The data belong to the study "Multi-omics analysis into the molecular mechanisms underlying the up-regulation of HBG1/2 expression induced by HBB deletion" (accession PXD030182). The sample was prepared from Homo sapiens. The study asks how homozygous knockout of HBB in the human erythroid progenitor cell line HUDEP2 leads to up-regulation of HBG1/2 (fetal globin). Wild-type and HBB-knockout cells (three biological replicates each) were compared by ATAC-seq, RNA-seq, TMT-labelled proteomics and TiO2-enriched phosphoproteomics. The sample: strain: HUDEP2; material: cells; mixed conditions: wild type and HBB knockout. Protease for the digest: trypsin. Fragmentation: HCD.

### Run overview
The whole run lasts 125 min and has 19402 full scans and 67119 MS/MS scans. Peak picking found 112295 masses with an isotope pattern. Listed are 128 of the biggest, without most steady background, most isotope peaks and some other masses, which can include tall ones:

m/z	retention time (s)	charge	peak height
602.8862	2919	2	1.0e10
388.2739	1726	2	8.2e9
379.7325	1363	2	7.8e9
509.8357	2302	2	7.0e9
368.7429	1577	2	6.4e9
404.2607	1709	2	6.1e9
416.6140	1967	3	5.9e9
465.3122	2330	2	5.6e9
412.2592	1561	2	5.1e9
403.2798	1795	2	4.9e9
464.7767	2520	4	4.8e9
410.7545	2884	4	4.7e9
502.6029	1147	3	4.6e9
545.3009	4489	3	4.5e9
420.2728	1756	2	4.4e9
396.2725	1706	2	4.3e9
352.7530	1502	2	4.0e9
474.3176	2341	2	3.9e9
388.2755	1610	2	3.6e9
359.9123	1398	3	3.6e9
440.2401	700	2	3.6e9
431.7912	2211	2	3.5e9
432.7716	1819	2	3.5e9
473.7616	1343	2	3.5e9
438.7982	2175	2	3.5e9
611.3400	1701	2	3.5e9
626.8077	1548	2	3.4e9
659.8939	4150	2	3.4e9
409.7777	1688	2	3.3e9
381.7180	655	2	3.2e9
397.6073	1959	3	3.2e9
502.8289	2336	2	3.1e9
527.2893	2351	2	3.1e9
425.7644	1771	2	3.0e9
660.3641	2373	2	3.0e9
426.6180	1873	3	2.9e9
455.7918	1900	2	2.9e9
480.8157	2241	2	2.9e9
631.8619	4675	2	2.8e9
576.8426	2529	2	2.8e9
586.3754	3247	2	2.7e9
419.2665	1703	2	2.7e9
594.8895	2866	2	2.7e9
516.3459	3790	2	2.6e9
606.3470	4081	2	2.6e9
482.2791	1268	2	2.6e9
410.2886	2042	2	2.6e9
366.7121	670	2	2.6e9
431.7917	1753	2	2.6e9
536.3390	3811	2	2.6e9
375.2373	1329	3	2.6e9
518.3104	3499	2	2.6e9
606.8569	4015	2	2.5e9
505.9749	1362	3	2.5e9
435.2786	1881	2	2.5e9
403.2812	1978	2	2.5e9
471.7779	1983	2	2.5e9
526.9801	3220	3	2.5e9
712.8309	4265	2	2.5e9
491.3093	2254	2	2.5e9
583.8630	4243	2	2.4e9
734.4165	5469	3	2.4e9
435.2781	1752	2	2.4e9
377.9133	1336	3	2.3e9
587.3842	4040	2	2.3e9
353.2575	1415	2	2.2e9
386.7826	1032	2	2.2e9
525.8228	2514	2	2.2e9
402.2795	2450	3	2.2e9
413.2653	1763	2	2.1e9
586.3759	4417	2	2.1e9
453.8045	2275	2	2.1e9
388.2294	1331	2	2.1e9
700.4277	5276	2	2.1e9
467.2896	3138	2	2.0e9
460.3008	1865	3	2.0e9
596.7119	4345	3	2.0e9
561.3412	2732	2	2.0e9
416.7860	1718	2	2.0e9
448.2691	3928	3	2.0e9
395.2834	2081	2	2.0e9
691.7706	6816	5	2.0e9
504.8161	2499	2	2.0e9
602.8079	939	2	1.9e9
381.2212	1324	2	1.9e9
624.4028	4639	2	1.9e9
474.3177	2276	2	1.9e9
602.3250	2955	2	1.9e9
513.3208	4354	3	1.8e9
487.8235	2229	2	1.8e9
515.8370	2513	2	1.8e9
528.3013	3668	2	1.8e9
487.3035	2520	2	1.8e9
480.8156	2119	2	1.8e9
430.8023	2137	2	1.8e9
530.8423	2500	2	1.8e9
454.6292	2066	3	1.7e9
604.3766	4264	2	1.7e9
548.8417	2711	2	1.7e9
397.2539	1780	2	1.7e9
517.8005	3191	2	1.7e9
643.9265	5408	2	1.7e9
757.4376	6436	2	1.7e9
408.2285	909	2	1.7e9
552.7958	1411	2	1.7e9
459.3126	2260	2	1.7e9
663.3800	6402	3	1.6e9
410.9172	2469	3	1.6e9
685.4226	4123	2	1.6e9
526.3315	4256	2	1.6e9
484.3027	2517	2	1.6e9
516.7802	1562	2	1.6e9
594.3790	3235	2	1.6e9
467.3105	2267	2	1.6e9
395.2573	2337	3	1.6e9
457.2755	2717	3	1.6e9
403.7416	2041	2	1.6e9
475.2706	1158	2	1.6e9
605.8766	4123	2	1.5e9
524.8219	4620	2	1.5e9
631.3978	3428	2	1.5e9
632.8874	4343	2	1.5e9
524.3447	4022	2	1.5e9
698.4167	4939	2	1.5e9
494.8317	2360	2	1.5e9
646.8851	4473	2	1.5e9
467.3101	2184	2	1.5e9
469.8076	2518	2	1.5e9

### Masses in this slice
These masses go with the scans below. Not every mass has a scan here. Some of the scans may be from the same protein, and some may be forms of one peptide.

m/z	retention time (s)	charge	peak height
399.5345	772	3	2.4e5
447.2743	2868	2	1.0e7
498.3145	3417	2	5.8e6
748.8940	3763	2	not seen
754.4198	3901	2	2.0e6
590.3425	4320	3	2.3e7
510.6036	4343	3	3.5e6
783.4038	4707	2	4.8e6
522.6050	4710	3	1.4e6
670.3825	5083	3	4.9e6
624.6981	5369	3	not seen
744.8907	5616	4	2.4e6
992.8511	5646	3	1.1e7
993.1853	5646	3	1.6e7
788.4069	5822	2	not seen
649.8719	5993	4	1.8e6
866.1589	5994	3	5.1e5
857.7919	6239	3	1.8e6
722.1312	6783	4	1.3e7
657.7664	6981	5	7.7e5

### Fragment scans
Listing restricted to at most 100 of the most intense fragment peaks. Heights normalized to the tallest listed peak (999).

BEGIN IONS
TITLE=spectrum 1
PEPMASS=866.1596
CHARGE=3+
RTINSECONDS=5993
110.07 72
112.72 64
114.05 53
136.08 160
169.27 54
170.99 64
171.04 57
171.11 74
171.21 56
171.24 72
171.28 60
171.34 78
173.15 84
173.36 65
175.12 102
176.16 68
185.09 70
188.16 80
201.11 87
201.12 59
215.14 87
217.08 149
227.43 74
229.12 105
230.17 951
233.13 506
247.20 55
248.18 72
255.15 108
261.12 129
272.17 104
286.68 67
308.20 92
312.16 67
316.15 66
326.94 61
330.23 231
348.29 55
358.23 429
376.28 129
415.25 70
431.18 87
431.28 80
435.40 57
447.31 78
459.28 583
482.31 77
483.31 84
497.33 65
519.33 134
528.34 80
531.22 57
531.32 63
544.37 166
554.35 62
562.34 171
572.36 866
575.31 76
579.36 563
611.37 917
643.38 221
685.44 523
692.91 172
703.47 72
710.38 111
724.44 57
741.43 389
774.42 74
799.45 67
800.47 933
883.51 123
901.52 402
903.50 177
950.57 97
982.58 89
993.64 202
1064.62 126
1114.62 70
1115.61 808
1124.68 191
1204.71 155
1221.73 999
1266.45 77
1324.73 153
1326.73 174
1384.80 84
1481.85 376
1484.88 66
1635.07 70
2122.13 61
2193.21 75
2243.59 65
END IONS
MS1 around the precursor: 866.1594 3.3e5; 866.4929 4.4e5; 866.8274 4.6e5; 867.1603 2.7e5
Peptide call: [TMT6plex]-QTIIDTVDPYPMGK[TMT6plex]PPLPR (prob. 0.99)
Peak labels:
175.12	y1
272.17	y2
482.31	y4
579.36	y5
993.64	y7
497.33	y7²⁺
1124.68	y8
1221.73	y9
611.37	y9²⁺
1384.80	y10
692.91	y10²⁺
1481.85	y11
741.43	y11²⁺
358.23	b1
459.28	b2
572.36	b3
685.44	b4
800.47	b5
901.52	b6
1115.61	b8
255.15	y2-NH3
562.34	y5-NH3
1204.71	y9-NH3
554.35	b3-H2O
883.51	b6-H2O
982.58	b7-H2O
330.23	a1
431.28	a2
544.37	a3
201.12	internal-TV
215.14	internal-TI
217.08	internal-DT
229.12	internal-ID
233.13	internal-PY-CO
261.12	internal-PY
308.20	internal-PPL
312.16	internal-VDP
316.15	internal-DTV
431.18	internal-DTVD
643.38	internal-PMGK[TMT6plex]
903.50	internal-PYPMGK[TMT6plex]
136.08	immonium Y
230.17	cleaved tag

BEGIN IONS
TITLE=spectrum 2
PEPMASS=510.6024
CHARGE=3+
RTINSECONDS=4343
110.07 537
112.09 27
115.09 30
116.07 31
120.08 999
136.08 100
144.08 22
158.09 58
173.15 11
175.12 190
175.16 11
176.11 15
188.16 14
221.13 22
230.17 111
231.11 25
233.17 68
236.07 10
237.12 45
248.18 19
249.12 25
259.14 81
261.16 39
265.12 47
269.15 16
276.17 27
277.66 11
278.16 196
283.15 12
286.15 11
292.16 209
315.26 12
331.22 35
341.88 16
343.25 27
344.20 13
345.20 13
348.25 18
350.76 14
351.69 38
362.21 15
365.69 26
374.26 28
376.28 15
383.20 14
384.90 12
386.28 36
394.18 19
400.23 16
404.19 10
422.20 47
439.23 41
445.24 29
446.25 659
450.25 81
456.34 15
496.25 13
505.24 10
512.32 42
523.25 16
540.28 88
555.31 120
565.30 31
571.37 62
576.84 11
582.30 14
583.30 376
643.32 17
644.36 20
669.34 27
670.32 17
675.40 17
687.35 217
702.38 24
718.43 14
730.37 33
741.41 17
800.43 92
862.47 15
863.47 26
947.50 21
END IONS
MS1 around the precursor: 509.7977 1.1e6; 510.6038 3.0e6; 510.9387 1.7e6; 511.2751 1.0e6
Peptide call: [TMT6plex]-TDHFIFTYTR (prob. 0.99)
Peak labels:
175.12	y1
276.17	y2
439.23	y3
540.28	y4
687.35	y5
800.43	y6
947.50	y7
331.22	b1
446.25	b2
583.30	b3
292.16	b3²⁺
730.37	b4
365.69	b4²⁺
158.09	y1-NH3
259.14	y2-NH3
422.20	y3-NH3
523.25	y4-NH3
669.34	y5-H2O
670.32	y5-NH3
565.30	b3-H2O
283.15	b3-H2O²⁺
555.31	a3
702.38	a4
221.13	internal-FT-CO
231.11	internal-FT-H2O
233.17	internal-FI-CO
237.12	internal-TY-CO
249.12	internal-FT
261.16	internal-FI
265.12	internal-TY
344.20	internal-IFT-H2O
362.21	internal-IFT
110.07	immonium H
112.09	immonium R-NH3
120.08	immonium F
136.08	immonium Y
230.17	cleaved tag

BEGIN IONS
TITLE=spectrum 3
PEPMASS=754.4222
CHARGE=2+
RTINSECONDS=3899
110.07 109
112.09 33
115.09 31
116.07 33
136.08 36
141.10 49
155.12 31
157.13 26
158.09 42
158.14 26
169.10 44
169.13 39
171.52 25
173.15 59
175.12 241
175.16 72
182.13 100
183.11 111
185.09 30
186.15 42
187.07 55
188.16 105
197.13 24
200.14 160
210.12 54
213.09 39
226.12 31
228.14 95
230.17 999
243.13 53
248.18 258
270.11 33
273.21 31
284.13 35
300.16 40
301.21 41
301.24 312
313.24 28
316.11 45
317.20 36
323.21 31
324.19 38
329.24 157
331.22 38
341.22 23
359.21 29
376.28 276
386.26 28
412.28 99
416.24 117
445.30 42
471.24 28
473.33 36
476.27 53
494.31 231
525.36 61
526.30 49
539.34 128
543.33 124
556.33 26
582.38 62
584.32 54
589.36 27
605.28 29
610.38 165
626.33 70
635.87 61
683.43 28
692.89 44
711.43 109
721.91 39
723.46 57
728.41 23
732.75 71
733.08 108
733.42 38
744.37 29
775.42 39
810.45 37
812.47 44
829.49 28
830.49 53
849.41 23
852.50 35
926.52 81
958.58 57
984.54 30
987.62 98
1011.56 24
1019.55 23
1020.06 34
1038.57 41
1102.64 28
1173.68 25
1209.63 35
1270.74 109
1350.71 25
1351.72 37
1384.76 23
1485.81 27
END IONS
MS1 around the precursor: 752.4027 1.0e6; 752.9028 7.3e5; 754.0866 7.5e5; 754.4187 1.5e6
Peptide call: no reliable match
Seems to contain ions of: [TMT6plex]-VM[Oxidation]LGETNPADSK[TMT6plex]PGTIR (3+, m/z 754.09): y1 175.12, b2 476.27, y5 543.33, b3 589.36, b5 775.42, y7 987.62, y8 1102.64, y9 1173.68, y10 1270.74

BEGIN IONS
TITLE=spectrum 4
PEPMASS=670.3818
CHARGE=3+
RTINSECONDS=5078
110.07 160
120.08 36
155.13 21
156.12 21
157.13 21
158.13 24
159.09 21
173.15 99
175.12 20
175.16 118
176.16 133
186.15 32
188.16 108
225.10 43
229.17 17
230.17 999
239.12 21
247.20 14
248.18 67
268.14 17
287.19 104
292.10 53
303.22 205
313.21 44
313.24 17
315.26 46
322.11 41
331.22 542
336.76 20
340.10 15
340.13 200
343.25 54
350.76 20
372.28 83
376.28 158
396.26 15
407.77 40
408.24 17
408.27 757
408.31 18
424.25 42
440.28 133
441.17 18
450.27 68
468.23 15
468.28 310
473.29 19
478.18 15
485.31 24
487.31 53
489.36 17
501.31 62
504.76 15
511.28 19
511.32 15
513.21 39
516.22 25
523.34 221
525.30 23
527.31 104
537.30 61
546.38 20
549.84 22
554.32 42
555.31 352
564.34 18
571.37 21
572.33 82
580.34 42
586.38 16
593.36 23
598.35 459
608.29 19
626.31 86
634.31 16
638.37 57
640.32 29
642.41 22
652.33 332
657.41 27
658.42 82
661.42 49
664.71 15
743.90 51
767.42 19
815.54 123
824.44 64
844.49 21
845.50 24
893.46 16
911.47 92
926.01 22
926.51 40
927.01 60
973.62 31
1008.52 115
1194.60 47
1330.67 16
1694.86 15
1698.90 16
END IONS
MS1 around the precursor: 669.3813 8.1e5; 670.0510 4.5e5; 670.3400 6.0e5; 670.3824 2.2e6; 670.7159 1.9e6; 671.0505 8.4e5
Peptide call: [TMT6plex]-LK[TMT6plex]DWPSGEDFK[TMT6plex] (prob. 0.99)
Peak labels:
376.28	y1
523.34	y2
638.37	y3
767.42	y4
824.44	y5
911.47	y6
1008.52	y7
504.76	y7²⁺
1194.60	y8
343.25	b1
350.76	b2²⁺
815.54	b3
408.27	b3²⁺
501.31	b4²⁺
549.84	b5²⁺
593.36	b6²⁺
743.90	b9²⁺
893.46	y6-H2O
315.26	a1
664.71	precursor-NH3³⁺
120.08	immonium F
159.09	immonium W
230.17	cleaved tag

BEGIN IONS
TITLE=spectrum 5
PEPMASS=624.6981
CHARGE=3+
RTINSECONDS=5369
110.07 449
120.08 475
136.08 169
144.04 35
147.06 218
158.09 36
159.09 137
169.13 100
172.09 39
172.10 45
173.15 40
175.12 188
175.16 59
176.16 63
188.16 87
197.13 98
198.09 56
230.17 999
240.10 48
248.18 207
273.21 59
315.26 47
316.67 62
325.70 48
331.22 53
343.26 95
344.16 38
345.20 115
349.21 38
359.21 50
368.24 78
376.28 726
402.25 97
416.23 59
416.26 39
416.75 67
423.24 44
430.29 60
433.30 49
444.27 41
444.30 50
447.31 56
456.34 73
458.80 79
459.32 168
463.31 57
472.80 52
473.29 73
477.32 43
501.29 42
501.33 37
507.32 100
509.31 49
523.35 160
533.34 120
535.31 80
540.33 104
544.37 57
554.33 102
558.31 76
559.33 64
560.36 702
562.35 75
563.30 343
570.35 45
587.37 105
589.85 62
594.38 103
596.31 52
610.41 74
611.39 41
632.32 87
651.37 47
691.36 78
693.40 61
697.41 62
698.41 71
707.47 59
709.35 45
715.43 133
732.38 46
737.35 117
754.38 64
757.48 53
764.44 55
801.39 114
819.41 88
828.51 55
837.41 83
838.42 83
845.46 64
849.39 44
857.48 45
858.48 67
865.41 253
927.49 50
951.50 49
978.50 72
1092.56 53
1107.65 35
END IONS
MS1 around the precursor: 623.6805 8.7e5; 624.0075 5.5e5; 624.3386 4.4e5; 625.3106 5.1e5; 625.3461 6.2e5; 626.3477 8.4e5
Peptide call: [TMT6plex]-DK[TMT6plex]ELYAWMK[TMT6plex] as its M+1 isotope (prob. 0.99)
Peak labels:
376.28	y1
507.32	y2
693.40	y3
764.44	y4
927.49	y5
345.20	b1
416.26	b3²⁺
472.80	b4²⁺
1107.65	b5
554.33	b5²⁺
589.85	b6²⁺
136.08	immonium Y
159.09	immonium W
230.17	cleaved tag
473.29	b4²⁺+i

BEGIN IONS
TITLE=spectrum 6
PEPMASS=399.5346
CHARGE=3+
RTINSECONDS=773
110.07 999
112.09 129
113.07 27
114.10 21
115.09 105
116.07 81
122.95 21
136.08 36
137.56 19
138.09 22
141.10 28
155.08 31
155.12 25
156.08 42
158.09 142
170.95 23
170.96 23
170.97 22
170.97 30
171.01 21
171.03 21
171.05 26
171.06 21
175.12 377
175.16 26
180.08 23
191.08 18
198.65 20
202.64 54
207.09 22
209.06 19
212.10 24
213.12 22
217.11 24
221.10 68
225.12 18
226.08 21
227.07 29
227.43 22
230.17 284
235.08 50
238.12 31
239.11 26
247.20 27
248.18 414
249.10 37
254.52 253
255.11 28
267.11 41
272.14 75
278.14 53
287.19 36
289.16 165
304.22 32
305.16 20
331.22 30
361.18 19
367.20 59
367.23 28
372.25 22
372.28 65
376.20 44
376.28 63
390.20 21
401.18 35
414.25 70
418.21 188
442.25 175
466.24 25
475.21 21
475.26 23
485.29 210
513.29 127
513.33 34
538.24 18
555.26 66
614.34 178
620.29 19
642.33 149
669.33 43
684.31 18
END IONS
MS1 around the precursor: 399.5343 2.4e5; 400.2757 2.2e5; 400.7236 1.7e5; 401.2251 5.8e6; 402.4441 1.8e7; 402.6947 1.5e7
Peptide call: [TMT6plex]-ET[Dehydrated]AEHENR (prob. 0.65); else [TMT6plex]-E[Dehydrated]TAEHENR (prob. 0.20); else another sequence or form (prob. 0.15)
Same sequence; the site is what is uncertain.
Peak labels, assuming the first:
175.12	y1
289.16	y2
418.21	y3
555.26	y4
278.14	y4²⁺
684.31	y5
442.25	b2
513.29	b3
642.33	b4
390.20	b5²⁺
158.09	y1-NH3
272.14	y2-NH3
401.18	y3-NH3
538.24	y4-NH3
331.22	a1
414.25	a2
485.29	a3
614.34	a4
155.08	internal-T[Dehydrated]A
239.11	internal-EH-CO
249.10	internal-EH-H2O
267.11	internal-EH
110.07	immonium H
112.09	immonium R-NH3
230.17	cleaved tag

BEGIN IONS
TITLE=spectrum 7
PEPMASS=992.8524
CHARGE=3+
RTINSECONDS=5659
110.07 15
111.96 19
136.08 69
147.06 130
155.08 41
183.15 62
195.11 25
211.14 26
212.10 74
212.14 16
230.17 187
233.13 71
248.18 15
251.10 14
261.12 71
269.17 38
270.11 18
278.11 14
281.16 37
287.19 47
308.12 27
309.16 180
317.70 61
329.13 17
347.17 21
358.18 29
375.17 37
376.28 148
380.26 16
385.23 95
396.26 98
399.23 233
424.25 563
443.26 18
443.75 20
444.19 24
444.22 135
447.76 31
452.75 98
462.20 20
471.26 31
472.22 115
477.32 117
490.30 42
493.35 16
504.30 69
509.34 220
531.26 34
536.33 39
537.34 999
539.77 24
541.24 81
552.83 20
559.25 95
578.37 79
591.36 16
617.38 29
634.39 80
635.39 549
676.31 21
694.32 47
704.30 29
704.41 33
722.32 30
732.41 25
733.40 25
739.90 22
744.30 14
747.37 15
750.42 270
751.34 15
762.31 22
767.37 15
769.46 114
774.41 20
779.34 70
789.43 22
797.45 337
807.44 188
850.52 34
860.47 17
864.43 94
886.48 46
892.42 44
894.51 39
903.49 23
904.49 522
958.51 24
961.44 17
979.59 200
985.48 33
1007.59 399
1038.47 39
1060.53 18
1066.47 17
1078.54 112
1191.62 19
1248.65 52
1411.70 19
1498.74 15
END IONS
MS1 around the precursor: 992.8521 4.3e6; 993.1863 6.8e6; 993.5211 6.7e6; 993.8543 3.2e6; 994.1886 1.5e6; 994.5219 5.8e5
Peptide call: [+229.1629]-GHIPYPLPPNYSYGLC[+71.0371]PGN[+0.9840]GTTK[+229.1629] (prob. 0.90)
Peak labels:
376.28	y1
477.32	y2
578.37	y3
635.39	y4
750.42	y5
807.44	y6
904.49	y7
452.75	y7²⁺
1078.54	y8
539.77	y8²⁺
1191.62	y9
1248.65	y10
1411.70	y11
1498.74	y12
985.48	y16²⁺
287.19	b1
424.25	b2
537.34	b3
269.17	b3²⁺
634.39	b4
317.70	b4²⁺
797.45	b5
399.23	b5²⁺
894.51	b6
447.76	b6²⁺
1007.59	b7
504.30	b7²⁺
552.83	b8²⁺
739.90	b11²⁺
617.38	y4-H2O
732.41	y5-H2O
733.40	y5-NH3
789.43	y6-H2O
886.48	y7-H2O
443.75	y7-H2O²⁺
1060.53	y8-H2O
531.26	y8-NH3²⁺
774.41	b12-H2O²⁺
396.26	a2
509.34	a3
769.46	a5
979.59	a7
155.08	internal-PG
183.15	internal-IP-CO
195.11	internal-PP
211.14	internal-IP
212.10	internal-PN
233.13	internal-PY-CO
251.10	internal-YS
261.12	internal-PY
270.11	internal-PGN[+0.9840]
278.11	internal-NY
308.12	internal-SYG
309.16	internal-PPN
329.13	internal-C[+71.0371]PG
358.18	internal-PYP
375.17	internal-PNY
462.20	internal-PNYS
471.26	internal-IPYP
472.22	internal-PPNY
559.25	internal-PPNYS
722.32	internal-PPNYSY
110.07	immonium H
136.08	immonium Y
230.17	cleaved tag

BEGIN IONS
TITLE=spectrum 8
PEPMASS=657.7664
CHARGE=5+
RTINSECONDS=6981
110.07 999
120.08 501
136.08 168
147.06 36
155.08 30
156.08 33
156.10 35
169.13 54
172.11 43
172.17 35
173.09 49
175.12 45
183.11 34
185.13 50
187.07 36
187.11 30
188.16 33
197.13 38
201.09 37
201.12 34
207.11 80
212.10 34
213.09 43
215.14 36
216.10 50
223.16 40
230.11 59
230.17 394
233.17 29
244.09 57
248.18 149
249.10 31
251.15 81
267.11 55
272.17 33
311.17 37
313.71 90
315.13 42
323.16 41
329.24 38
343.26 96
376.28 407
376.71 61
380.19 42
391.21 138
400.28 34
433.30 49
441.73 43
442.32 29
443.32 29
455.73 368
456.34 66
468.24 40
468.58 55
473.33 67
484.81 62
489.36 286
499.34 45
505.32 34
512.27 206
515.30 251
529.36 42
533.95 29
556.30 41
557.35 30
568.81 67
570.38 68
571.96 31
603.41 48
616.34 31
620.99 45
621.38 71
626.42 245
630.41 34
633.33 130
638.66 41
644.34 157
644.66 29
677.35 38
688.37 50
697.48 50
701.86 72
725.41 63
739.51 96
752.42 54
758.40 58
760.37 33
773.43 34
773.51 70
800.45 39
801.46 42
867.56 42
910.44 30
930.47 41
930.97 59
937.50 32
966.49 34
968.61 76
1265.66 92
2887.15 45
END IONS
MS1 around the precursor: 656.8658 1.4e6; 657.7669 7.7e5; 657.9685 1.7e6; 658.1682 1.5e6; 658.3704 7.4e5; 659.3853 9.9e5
Peptide call: [TMT6plex]-LGDEHELLEHLTNEALSSVTQLHLK[TMT6plex] (prob. 0.99)
Peak labels:
376.28	y1
489.36	y2
626.42	y3
313.71	y3²⁺
739.51	y4
867.56	y5
968.61	y6
484.81	y6²⁺
621.38	y9²⁺
343.26	b1
400.28	b2
515.30	b3
644.34	b4
391.21	b5²⁺
910.44	b6
455.73	b6²⁺
512.27	b7²⁺
568.81	b8²⁺
1265.66	b9
633.33	b9²⁺
701.86	b10²⁺
468.24	b10³⁺
758.40	b11²⁺
930.47	b14²⁺
173.09	internal-EA-CO
183.11	internal-LS-H2O
185.13	internal-AL
187.11	internal-SV
197.13	internal-LT-H2O
201.09	internal-EA
201.12	internal-LS
212.10	internal-TQ-H2O
215.14	internal-LT
216.10	internal-TN
223.16	internal-HL-CO
230.11	internal-TQ
244.09	internal-NE
249.10	internal-EH-H2O
251.15	internal-HL
267.11	internal-EH
315.13	internal-NEA
380.19	internal-HEL
110.07	immonium H
230.17	cleaved tag
468.58	b10³⁺+i
930.97	b14²⁺+i

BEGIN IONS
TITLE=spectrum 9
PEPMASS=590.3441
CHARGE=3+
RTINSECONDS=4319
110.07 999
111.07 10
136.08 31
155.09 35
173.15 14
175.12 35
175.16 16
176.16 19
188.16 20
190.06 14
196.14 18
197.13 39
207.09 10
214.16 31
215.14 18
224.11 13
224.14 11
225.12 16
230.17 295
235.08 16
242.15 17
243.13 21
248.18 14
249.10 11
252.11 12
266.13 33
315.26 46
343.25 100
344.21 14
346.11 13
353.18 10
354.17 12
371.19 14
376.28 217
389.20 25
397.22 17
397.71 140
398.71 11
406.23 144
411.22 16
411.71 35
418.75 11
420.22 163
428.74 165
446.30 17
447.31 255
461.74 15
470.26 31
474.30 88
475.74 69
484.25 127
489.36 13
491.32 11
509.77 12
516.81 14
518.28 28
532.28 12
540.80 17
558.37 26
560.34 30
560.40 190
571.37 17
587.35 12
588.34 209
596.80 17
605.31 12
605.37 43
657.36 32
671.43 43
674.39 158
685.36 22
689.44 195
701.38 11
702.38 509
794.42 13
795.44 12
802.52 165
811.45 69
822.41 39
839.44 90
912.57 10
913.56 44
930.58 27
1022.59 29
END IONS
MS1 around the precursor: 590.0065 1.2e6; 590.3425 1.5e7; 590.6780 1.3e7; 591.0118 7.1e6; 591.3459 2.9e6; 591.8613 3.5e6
Peptide call: [TMT6plex]-LMNNHQLELAK[TMT6plex] (prob. 0.99)
Peak labels:
376.28	y1
447.31	y2
560.40	y3
689.44	y4
802.52	y5
930.58	y6
343.25	b1
474.30	b2
588.34	b3
702.38	b4
839.44	b5
420.22	b5²⁺
484.25	b6²⁺
540.80	b7²⁺
605.31	b8²⁺
671.43	y4-H2O
912.57	y6-H2O
913.56	y6-NH3
685.36	b4-NH3
822.41	b5-NH3
411.22	b5-H2O²⁺
411.71	b5-NH3²⁺
475.74	b6-NH3²⁺
532.28	b7-NH3²⁺
596.80	b8-NH3²⁺
315.26	a1
446.30	a2
560.34	a3
674.39	a4
811.45	a5
214.16	internal-QL-CO
215.14	internal-LE-CO
224.11	internal-NH-CO
225.12	internal-LE-H2O
242.15	internal-QL
243.13	internal-LE
252.11	internal-NH
266.13	internal-HQ
353.18	internal-QLE-H2O
371.19	internal-QLE
110.07	immonium H
230.17	cleaved tag

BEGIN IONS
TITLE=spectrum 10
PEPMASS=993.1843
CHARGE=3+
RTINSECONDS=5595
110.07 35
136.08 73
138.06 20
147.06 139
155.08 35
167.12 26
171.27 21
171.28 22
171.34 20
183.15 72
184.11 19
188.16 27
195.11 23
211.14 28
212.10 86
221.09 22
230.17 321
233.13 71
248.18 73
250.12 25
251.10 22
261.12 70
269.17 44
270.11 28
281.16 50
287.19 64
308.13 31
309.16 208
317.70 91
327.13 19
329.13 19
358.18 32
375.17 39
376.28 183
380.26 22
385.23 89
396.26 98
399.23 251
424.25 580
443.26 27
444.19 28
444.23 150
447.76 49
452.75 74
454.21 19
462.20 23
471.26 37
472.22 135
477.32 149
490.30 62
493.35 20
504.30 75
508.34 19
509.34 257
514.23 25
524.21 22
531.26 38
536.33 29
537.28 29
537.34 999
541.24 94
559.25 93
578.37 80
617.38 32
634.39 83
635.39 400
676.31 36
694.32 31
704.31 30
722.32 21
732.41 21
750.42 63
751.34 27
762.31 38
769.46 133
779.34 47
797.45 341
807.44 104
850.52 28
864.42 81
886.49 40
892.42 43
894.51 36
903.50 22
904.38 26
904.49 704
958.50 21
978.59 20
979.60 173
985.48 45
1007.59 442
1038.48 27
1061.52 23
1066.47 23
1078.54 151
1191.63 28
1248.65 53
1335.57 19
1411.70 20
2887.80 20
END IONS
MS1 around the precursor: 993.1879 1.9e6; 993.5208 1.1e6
Peptide call: [+229.1629]-GHIPYPLPPNYSYGLC[+71.0371]PGN[+0.9840]GTTK[+229.1629] as its M+1 isotope (prob. 0.90)
Peak labels:
376.28	y1
477.32	y2
578.37	y3
635.39	y4
750.42	y5
807.44	y6
904.49	y7
452.75	y7²⁺
1078.54	y8
1191.63	y9
1248.65	y10
1411.70	y11
985.48	y16²⁺
287.19	b1
424.25	b2
537.34	b3
269.17	b3²⁺
634.39	b4
317.70	b4²⁺
797.45	b5
399.23	b5²⁺
894.51	b6
447.76	b6²⁺
1007.59	b7
504.30	b7²⁺
617.38	y4-H2O
732.41	y5-H2O
886.49	y7-H2O
1061.52	y8-NH3
531.26	y8-NH3²⁺
396.26	a2
509.34	a3
769.46	a5
979.60	a7
155.08	internal-PG
167.12	internal-PP-CO
183.15	internal-IP-CO
184.11	internal-PN-CO
195.11	internal-PP
211.14	internal-IP
212.10	internal-PN
221.09	internal-YG
233.13	internal-PY-CO
251.10	internal-YS
261.12	internal-PY
270.11	internal-PGN[+0.9840]
308.13	internal-SYG
309.16	internal-PPN
327.13	internal-PGN[+0.9840]G
329.13	internal-C[+71.0371]PG
358.18	internal-PYP
375.17	internal-PNY
462.20	internal-PNYS
471.26	internal-IPYP
472.22	internal-PPNY
559.25	internal-PPNYS
722.32	internal-PPNYSY
110.07	immonium H
136.08	immonium Y
230.17	cleaved tag

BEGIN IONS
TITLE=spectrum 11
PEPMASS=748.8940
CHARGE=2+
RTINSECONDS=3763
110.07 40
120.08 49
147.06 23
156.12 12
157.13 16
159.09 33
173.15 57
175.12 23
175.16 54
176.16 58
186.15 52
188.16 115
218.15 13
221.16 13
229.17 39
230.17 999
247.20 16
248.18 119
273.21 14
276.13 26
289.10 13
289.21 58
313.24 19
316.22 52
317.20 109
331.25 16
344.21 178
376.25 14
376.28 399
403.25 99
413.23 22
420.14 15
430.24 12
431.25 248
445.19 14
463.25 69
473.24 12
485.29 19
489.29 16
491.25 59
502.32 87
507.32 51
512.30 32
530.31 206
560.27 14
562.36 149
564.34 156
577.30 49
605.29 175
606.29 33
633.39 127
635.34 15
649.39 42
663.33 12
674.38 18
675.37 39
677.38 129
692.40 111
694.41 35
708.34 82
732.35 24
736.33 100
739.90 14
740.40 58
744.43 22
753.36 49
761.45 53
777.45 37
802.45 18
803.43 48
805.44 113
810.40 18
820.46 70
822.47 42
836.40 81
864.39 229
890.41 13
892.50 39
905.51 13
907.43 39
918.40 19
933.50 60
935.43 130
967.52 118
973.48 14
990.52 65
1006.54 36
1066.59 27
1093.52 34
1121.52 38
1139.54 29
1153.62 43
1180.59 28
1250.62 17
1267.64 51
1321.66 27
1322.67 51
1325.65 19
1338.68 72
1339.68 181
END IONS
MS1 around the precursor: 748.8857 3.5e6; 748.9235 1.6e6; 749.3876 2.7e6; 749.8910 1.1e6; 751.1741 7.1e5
Peptide call: [+229.1629]-SC[+71.0371]NMQAWK[+229.1629] (prob. 0.90)
Peak labels:
376.28	y1
562.36	y2
633.39	y3
761.45	y4
892.50	y5
1006.54	y6
1180.59	y7
317.20	b1
491.25	b2
605.29	b3
736.33	b4
864.39	b5
935.43	b6
1121.52	b7
744.43	y4-NH3
473.24	b2-H2O
918.40	b6-NH3
289.21	a1
463.25	a2
577.30	a3
708.34	a4
836.40	a5
907.43	a6
420.14	internal-C[+71.0371]NM
445.19	internal-NMQA
159.09	immonium W
230.17	cleaved tag
Probably mixed in: [TMT6plex]-NSVFQQGMK[TMT6plex] (2+, m/z 748.92): b2 431.25, y2 507.32, b3 530.31, y3 564.34, b4 677.38, y4 692.40, b5 805.44, y5 820.46, b6 933.50, y6 967.52, b7 990.52, y7 1066.59, y8 1153.62

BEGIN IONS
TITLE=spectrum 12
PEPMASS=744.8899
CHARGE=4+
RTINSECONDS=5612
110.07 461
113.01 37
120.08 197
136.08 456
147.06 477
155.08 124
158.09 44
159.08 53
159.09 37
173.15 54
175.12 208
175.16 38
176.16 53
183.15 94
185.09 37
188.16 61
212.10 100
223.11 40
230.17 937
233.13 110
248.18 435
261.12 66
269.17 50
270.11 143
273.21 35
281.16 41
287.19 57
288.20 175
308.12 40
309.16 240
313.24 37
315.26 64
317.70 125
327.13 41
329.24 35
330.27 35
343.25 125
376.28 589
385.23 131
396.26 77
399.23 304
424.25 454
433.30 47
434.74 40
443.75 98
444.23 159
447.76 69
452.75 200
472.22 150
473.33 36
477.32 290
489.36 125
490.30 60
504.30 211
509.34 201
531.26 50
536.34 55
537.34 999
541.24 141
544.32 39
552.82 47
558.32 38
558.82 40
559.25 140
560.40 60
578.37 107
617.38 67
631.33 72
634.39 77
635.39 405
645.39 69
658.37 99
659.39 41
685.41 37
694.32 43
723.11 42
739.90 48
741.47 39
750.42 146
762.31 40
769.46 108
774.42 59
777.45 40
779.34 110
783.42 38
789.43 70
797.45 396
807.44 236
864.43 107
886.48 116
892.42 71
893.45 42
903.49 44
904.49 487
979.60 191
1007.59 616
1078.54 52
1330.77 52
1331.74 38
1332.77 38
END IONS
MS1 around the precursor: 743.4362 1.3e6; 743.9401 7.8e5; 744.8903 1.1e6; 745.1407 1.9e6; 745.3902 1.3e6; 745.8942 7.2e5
The same neutral mass as scan 7, at another charge. The peaks in common include that scan's y2, y3, y4, y5, y6, y7, y7²⁺ and y8.
Peptide call: [+229.1629]-GHIPYPLPPNYSYGLC[+71.0371]PGN[+0.9840]GTTK[+229.1629] (prob. 0.90)
Peak labels:
376.28	y1
477.32	y2
578.37	y3
635.39	y4
750.42	y5
807.44	y6
904.49	y7
452.75	y7²⁺
1078.54	y8
287.19	b1
424.25	b2
537.34	b3
269.17	b3²⁺
634.39	b4
317.70	b4²⁺
797.45	b5
399.23	b5²⁺
447.76	b6²⁺
1007.59	b7
504.30	b7²⁺
552.82	b8²⁺
658.37	b10²⁺
739.90	b11²⁺
783.42	b12²⁺
617.38	y4-H2O
789.43	y6-H2O
886.48	y7-H2O
443.75	y7-H2O²⁺
531.26	y8-NH3²⁺
774.42	b12-H2O²⁺
396.26	a2
509.34	a3
769.46	a5
979.60	a7
155.08	internal-PG
159.08	internal-GT
212.10	internal-PN
233.13	internal-PY-CO
261.12	internal-PY
270.11	internal-PGN[+0.9840]
308.12	internal-SYG
309.16	internal-PPN
327.13	internal-PGN[+0.9840]G
472.22	internal-PPNY
559.25	internal-PPNYS
110.07	immonium H
136.08	immonium Y
230.17	cleaved tag

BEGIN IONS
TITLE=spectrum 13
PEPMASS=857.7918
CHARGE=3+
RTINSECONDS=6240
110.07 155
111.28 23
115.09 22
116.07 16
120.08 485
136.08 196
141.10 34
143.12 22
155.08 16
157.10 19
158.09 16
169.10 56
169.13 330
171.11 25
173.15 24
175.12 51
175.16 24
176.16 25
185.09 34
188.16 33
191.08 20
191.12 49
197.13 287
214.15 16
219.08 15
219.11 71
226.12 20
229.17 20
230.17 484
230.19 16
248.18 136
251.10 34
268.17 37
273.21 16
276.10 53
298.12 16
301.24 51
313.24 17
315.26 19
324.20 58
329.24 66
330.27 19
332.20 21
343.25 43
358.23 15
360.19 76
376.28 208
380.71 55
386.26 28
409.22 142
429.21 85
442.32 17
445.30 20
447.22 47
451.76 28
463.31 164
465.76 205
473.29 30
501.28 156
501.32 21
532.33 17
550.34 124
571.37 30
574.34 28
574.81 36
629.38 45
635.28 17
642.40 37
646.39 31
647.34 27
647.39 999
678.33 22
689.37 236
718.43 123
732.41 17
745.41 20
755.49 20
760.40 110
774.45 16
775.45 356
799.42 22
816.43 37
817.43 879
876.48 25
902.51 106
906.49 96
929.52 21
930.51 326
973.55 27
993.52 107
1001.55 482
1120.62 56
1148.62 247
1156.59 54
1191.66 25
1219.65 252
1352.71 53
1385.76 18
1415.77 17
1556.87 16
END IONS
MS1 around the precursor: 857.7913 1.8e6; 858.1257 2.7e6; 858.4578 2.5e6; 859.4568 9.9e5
Peptide call: [TMT6plex]-VGSTDAGIAFAPVYSMGAPSSK[TMT6plex] (prob. 0.99)
Peak labels:
376.28	y1
463.31	y2
550.34	y3
647.39	y4
324.20	y4²⁺
718.43	y5
775.45	y6
906.49	y7
993.52	y8
1156.59	y9
1352.71	y11
329.24	b1
386.26	b2
473.29	b3
574.34	b4
689.37	b5
760.40	b6
817.43	b7
930.51	b8
1001.55	b9
1148.62	b10
1219.65	b11
1415.77	b13
532.33	y3-H2O
629.38	y4-H2O
799.42	b7-H2O
301.24	a1
445.30	a3
732.41	a6
902.51	a8
973.55	a9
1120.62	a10
1191.66	a11
141.10	internal-AP-CO
143.12	internal-GI-CO
157.10	internal-PS-CO
169.10	internal-AP
169.13	internal-PV-CO
171.11	internal-GI
185.09	internal-PS
191.08	internal-SM-CO
191.12	internal-AF-CO
197.13	internal-PV
219.08	internal-SM
219.11	internal-AF
226.12	internal-GAP
251.10	internal-YS
268.17	internal-APV
276.10	internal-SMG
332.20	internal-IAF
360.19	internal-PVY
447.22	internal-PVYS
635.28	internal-PVYSMG
120.08	immonium F
136.08	immonium Y
230.17	cleaved tag

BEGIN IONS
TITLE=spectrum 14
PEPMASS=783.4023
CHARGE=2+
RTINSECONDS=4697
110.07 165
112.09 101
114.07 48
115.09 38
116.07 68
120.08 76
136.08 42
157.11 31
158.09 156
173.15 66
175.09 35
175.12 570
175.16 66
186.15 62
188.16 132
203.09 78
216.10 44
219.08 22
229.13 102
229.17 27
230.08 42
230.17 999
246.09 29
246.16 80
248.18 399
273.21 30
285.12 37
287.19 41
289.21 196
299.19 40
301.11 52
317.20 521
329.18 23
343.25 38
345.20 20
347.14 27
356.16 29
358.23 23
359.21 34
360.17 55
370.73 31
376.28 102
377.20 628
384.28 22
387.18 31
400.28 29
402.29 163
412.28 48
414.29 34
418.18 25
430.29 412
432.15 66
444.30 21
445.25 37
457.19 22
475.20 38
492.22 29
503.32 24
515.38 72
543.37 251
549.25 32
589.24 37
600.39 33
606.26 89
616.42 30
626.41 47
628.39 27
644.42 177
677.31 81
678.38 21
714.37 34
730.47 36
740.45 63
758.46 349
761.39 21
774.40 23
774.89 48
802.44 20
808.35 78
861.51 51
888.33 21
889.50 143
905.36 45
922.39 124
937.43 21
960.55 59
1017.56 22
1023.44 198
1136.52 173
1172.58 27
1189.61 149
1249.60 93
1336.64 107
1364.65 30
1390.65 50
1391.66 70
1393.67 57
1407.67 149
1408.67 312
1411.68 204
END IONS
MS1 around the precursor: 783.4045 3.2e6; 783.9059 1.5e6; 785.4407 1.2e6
Peptide call: [TMT6plex]-SLLTNMAGGDMAR (prob. 0.99)
Peak labels:
175.12	y1
246.16	y2
377.20	y3
492.22	y4
549.25	y5
606.26	y6
677.31	y7
808.35	y8
922.39	y9
1023.44	y10
1136.52	y11
1249.60	y12
317.20	b1
430.29	b2
543.37	b3
644.42	b4
758.46	b5
889.50	b6
960.55	b7
1017.56	b8
1189.61	b10
157.11	y1-H2O
158.09	y1-NH3
229.13	y2-NH3
360.17	y3-NH3
475.20	y4-NH3
589.24	y6-NH3
905.36	y9-NH3
412.28	b2-H2O
626.41	b4-H2O
740.45	b5-H2O
1172.58	b10-NH3
289.21	a1
402.29	a2
515.38	a3
616.42	a4
730.47	a5
861.51	a6
774.40	precursor-H2O²⁺
774.89	precursor-NH3²⁺
175.09	internal-MA-CO
203.09	internal-MA
216.10	internal-TN
230.08	internal-GGD
246.09	internal-NM
301.11	internal-AGGD
329.18	internal-LTN
347.14	internal-TNM
418.18	internal-TNMA
112.09	immonium R-NH3
230.17	cleaved tag

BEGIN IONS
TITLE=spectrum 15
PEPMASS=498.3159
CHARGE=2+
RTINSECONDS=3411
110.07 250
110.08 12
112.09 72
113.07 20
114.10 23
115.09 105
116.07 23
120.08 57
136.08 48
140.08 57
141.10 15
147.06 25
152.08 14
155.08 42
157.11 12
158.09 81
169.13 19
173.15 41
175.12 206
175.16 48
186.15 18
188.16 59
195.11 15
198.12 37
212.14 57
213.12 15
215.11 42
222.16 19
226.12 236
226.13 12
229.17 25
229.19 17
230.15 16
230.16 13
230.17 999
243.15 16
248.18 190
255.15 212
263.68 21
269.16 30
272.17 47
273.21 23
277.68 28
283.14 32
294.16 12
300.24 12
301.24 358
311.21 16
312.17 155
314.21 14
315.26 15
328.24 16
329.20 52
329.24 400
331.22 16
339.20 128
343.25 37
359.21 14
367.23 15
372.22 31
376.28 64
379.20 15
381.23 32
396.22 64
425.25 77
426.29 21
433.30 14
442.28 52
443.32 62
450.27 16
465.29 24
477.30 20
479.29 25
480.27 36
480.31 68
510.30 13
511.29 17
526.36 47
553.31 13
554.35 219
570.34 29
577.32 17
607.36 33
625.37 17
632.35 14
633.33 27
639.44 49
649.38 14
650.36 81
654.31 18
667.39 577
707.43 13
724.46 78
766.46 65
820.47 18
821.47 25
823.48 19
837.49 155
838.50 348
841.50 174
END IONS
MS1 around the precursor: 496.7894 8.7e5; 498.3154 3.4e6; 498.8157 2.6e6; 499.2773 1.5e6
Peptide call: [TMT6plex]-VPQLGPR (prob. 0.99)
Peak labels:
175.12	y1
272.17	y2
442.28	y4
570.34	y5
667.39	y6
329.24	b1
426.29	b2
554.35	b3
724.46	b5
157.11	y1-H2O
158.09	y1-NH3
255.15	y2-NH3
312.17	y3-NH3
425.25	y4-NH3
553.31	y5-NH3
650.36	y6-NH3
707.43	b5-NH3
301.24	a1
526.36	a3
339.20	internal-PQL
396.22	internal-PQLG
112.09	immonium R-NH3
230.17	cleaved tag

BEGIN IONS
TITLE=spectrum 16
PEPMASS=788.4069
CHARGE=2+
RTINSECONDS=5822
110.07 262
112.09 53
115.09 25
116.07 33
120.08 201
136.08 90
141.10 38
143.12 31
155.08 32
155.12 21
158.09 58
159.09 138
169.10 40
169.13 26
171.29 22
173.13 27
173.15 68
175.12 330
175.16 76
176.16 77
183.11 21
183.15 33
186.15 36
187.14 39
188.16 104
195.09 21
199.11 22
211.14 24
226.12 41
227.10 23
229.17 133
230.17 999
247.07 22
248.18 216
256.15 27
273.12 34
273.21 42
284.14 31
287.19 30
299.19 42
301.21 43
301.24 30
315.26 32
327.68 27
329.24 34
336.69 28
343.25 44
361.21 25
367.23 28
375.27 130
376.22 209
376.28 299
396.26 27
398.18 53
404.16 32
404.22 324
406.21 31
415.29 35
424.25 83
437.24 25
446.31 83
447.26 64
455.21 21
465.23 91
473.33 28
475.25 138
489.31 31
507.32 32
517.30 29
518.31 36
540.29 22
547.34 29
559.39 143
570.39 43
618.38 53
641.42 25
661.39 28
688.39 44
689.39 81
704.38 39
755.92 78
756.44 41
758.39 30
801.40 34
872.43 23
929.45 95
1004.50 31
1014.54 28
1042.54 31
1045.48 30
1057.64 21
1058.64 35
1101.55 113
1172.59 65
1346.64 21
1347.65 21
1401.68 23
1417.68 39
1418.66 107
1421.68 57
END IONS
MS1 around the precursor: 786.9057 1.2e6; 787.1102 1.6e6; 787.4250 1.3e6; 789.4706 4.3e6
Peptide call: [+229.1629]-C[+71.0371]APWNGLLMDR (prob. 0.85); else another sequence or form (prob. 0.15)
Peak labels:
175.12	y1
704.38	y6
1004.50	y8
1101.55	y9
1172.59	y10
404.22	b1
475.25	b2
758.39	b4
872.43	b5
929.45	b6
1042.54	b7
1401.68	b10
158.09	y1-NH3
273.12	y2-NH3
404.16	y3-NH3
801.40	y7-NH3
376.22	a1
447.26	a2
1014.54	a7
398.18	internal-PWN
455.21	internal-PWNG
112.09	immonium R-NH3
159.09	immonium W
230.17	cleaved tag

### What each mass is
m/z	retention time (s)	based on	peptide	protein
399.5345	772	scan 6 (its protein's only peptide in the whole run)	[TMT6plex]-ET[Dehydrated]AEHENR (site uncertain)	SLC43A3 (rests on one peptide)
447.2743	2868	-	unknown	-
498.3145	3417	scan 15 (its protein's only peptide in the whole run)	[TMT6plex]-VPQLGPR	MADD (rests on one peptide)
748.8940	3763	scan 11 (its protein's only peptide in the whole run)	[+229.1629]-SC[+71.0371]NMQAWK[+229.1629]	MCAT (rests on one peptide)
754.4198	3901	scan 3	unknown	-
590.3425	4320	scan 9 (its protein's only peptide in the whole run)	[TMT6plex]-LMNNHQLELAK[TMT6plex]	ALG13 (rests on one peptide)
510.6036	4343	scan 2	[TMT6plex]-TDHFIFTYTR	LRRC42
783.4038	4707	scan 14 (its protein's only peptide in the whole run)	[TMT6plex]-SLLTNMAGGDMAR	SLC43A3 (rests on one peptide)
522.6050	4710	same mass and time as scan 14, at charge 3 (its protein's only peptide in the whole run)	[TMT6plex]-SLLTNMAGGDMAR	SLC43A3 (rests on one peptide)
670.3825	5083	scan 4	[TMT6plex]-LK[TMT6plex]DWPSGEDFK[TMT6plex]	JMJD1C
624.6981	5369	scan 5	[TMT6plex]-DK[TMT6plex]ELYAWMK[TMT6plex] as its M+1 isotope	JMJD1C
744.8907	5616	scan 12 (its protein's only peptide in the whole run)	[+229.1629]-GHIPYPLPPNYSYGLC[+71.0371]PGN[+0.9840]GTTK[+229.1629]	SLC43A3 (rests on one peptide)
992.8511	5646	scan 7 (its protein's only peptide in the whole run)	[+229.1629]-GHIPYPLPPNYSYGLC[+71.0371]PGN[+0.9840]GTTK[+229.1629]	SLC43A3 (rests on one peptide)
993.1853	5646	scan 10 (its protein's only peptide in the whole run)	[+229.1629]-GHIPYPLPPNYSYGLC[+71.0371]PGN[+0.9840]GTTK[+229.1629] as its M+1 isotope	SLC43A3 (rests on one peptide)
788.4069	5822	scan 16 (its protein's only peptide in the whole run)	[+229.1629]-C[+71.0371]APWNGLLMDR	SLC43A3 (rests on one peptide)
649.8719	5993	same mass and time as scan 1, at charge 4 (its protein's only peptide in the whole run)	[TMT6plex]-QTIIDTVDPYPMGK[TMT6plex]PPLPR	RAPGEF2 (rests on one peptide)
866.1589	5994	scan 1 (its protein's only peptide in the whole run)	[TMT6plex]-QTIIDTVDPYPMGK[TMT6plex]PPLPR	RAPGEF2 (rests on one peptide)
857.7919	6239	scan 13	[TMT6plex]-VGSTDAGIAFAPVYSMGAPSSK[TMT6plex]	JMJD1C
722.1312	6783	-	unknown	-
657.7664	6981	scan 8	[TMT6plex]-LGDEHELLEHLTNEALSSVTQLHLK[TMT6plex]	LRRC42

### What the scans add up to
- Scans 2 and 8: 2 peptides of Leucine-rich repeat-containing protein 42 (LRRC42, Q9Y546). These scans cover residues 69-78 and 185-209 of its 428 residues.
- Scans 4, 5 and 13: 3 peptides of Probable JmjC domain-containing histone demethylation protein 2C (JMJD1C, Q15652). These scans cover residues 1882-1890, 2079-2100 and 2261-2271 of its 2540 residues.
- Scans 6, 7, 10, 12, 14 and 16: 4 peptides of Equilibrative nucleobase transporter 1 (SLC43A3, Q8NBI5). These scans cover residues 211-233, 237-244, 302-314 and 331-341 of its 491 residues.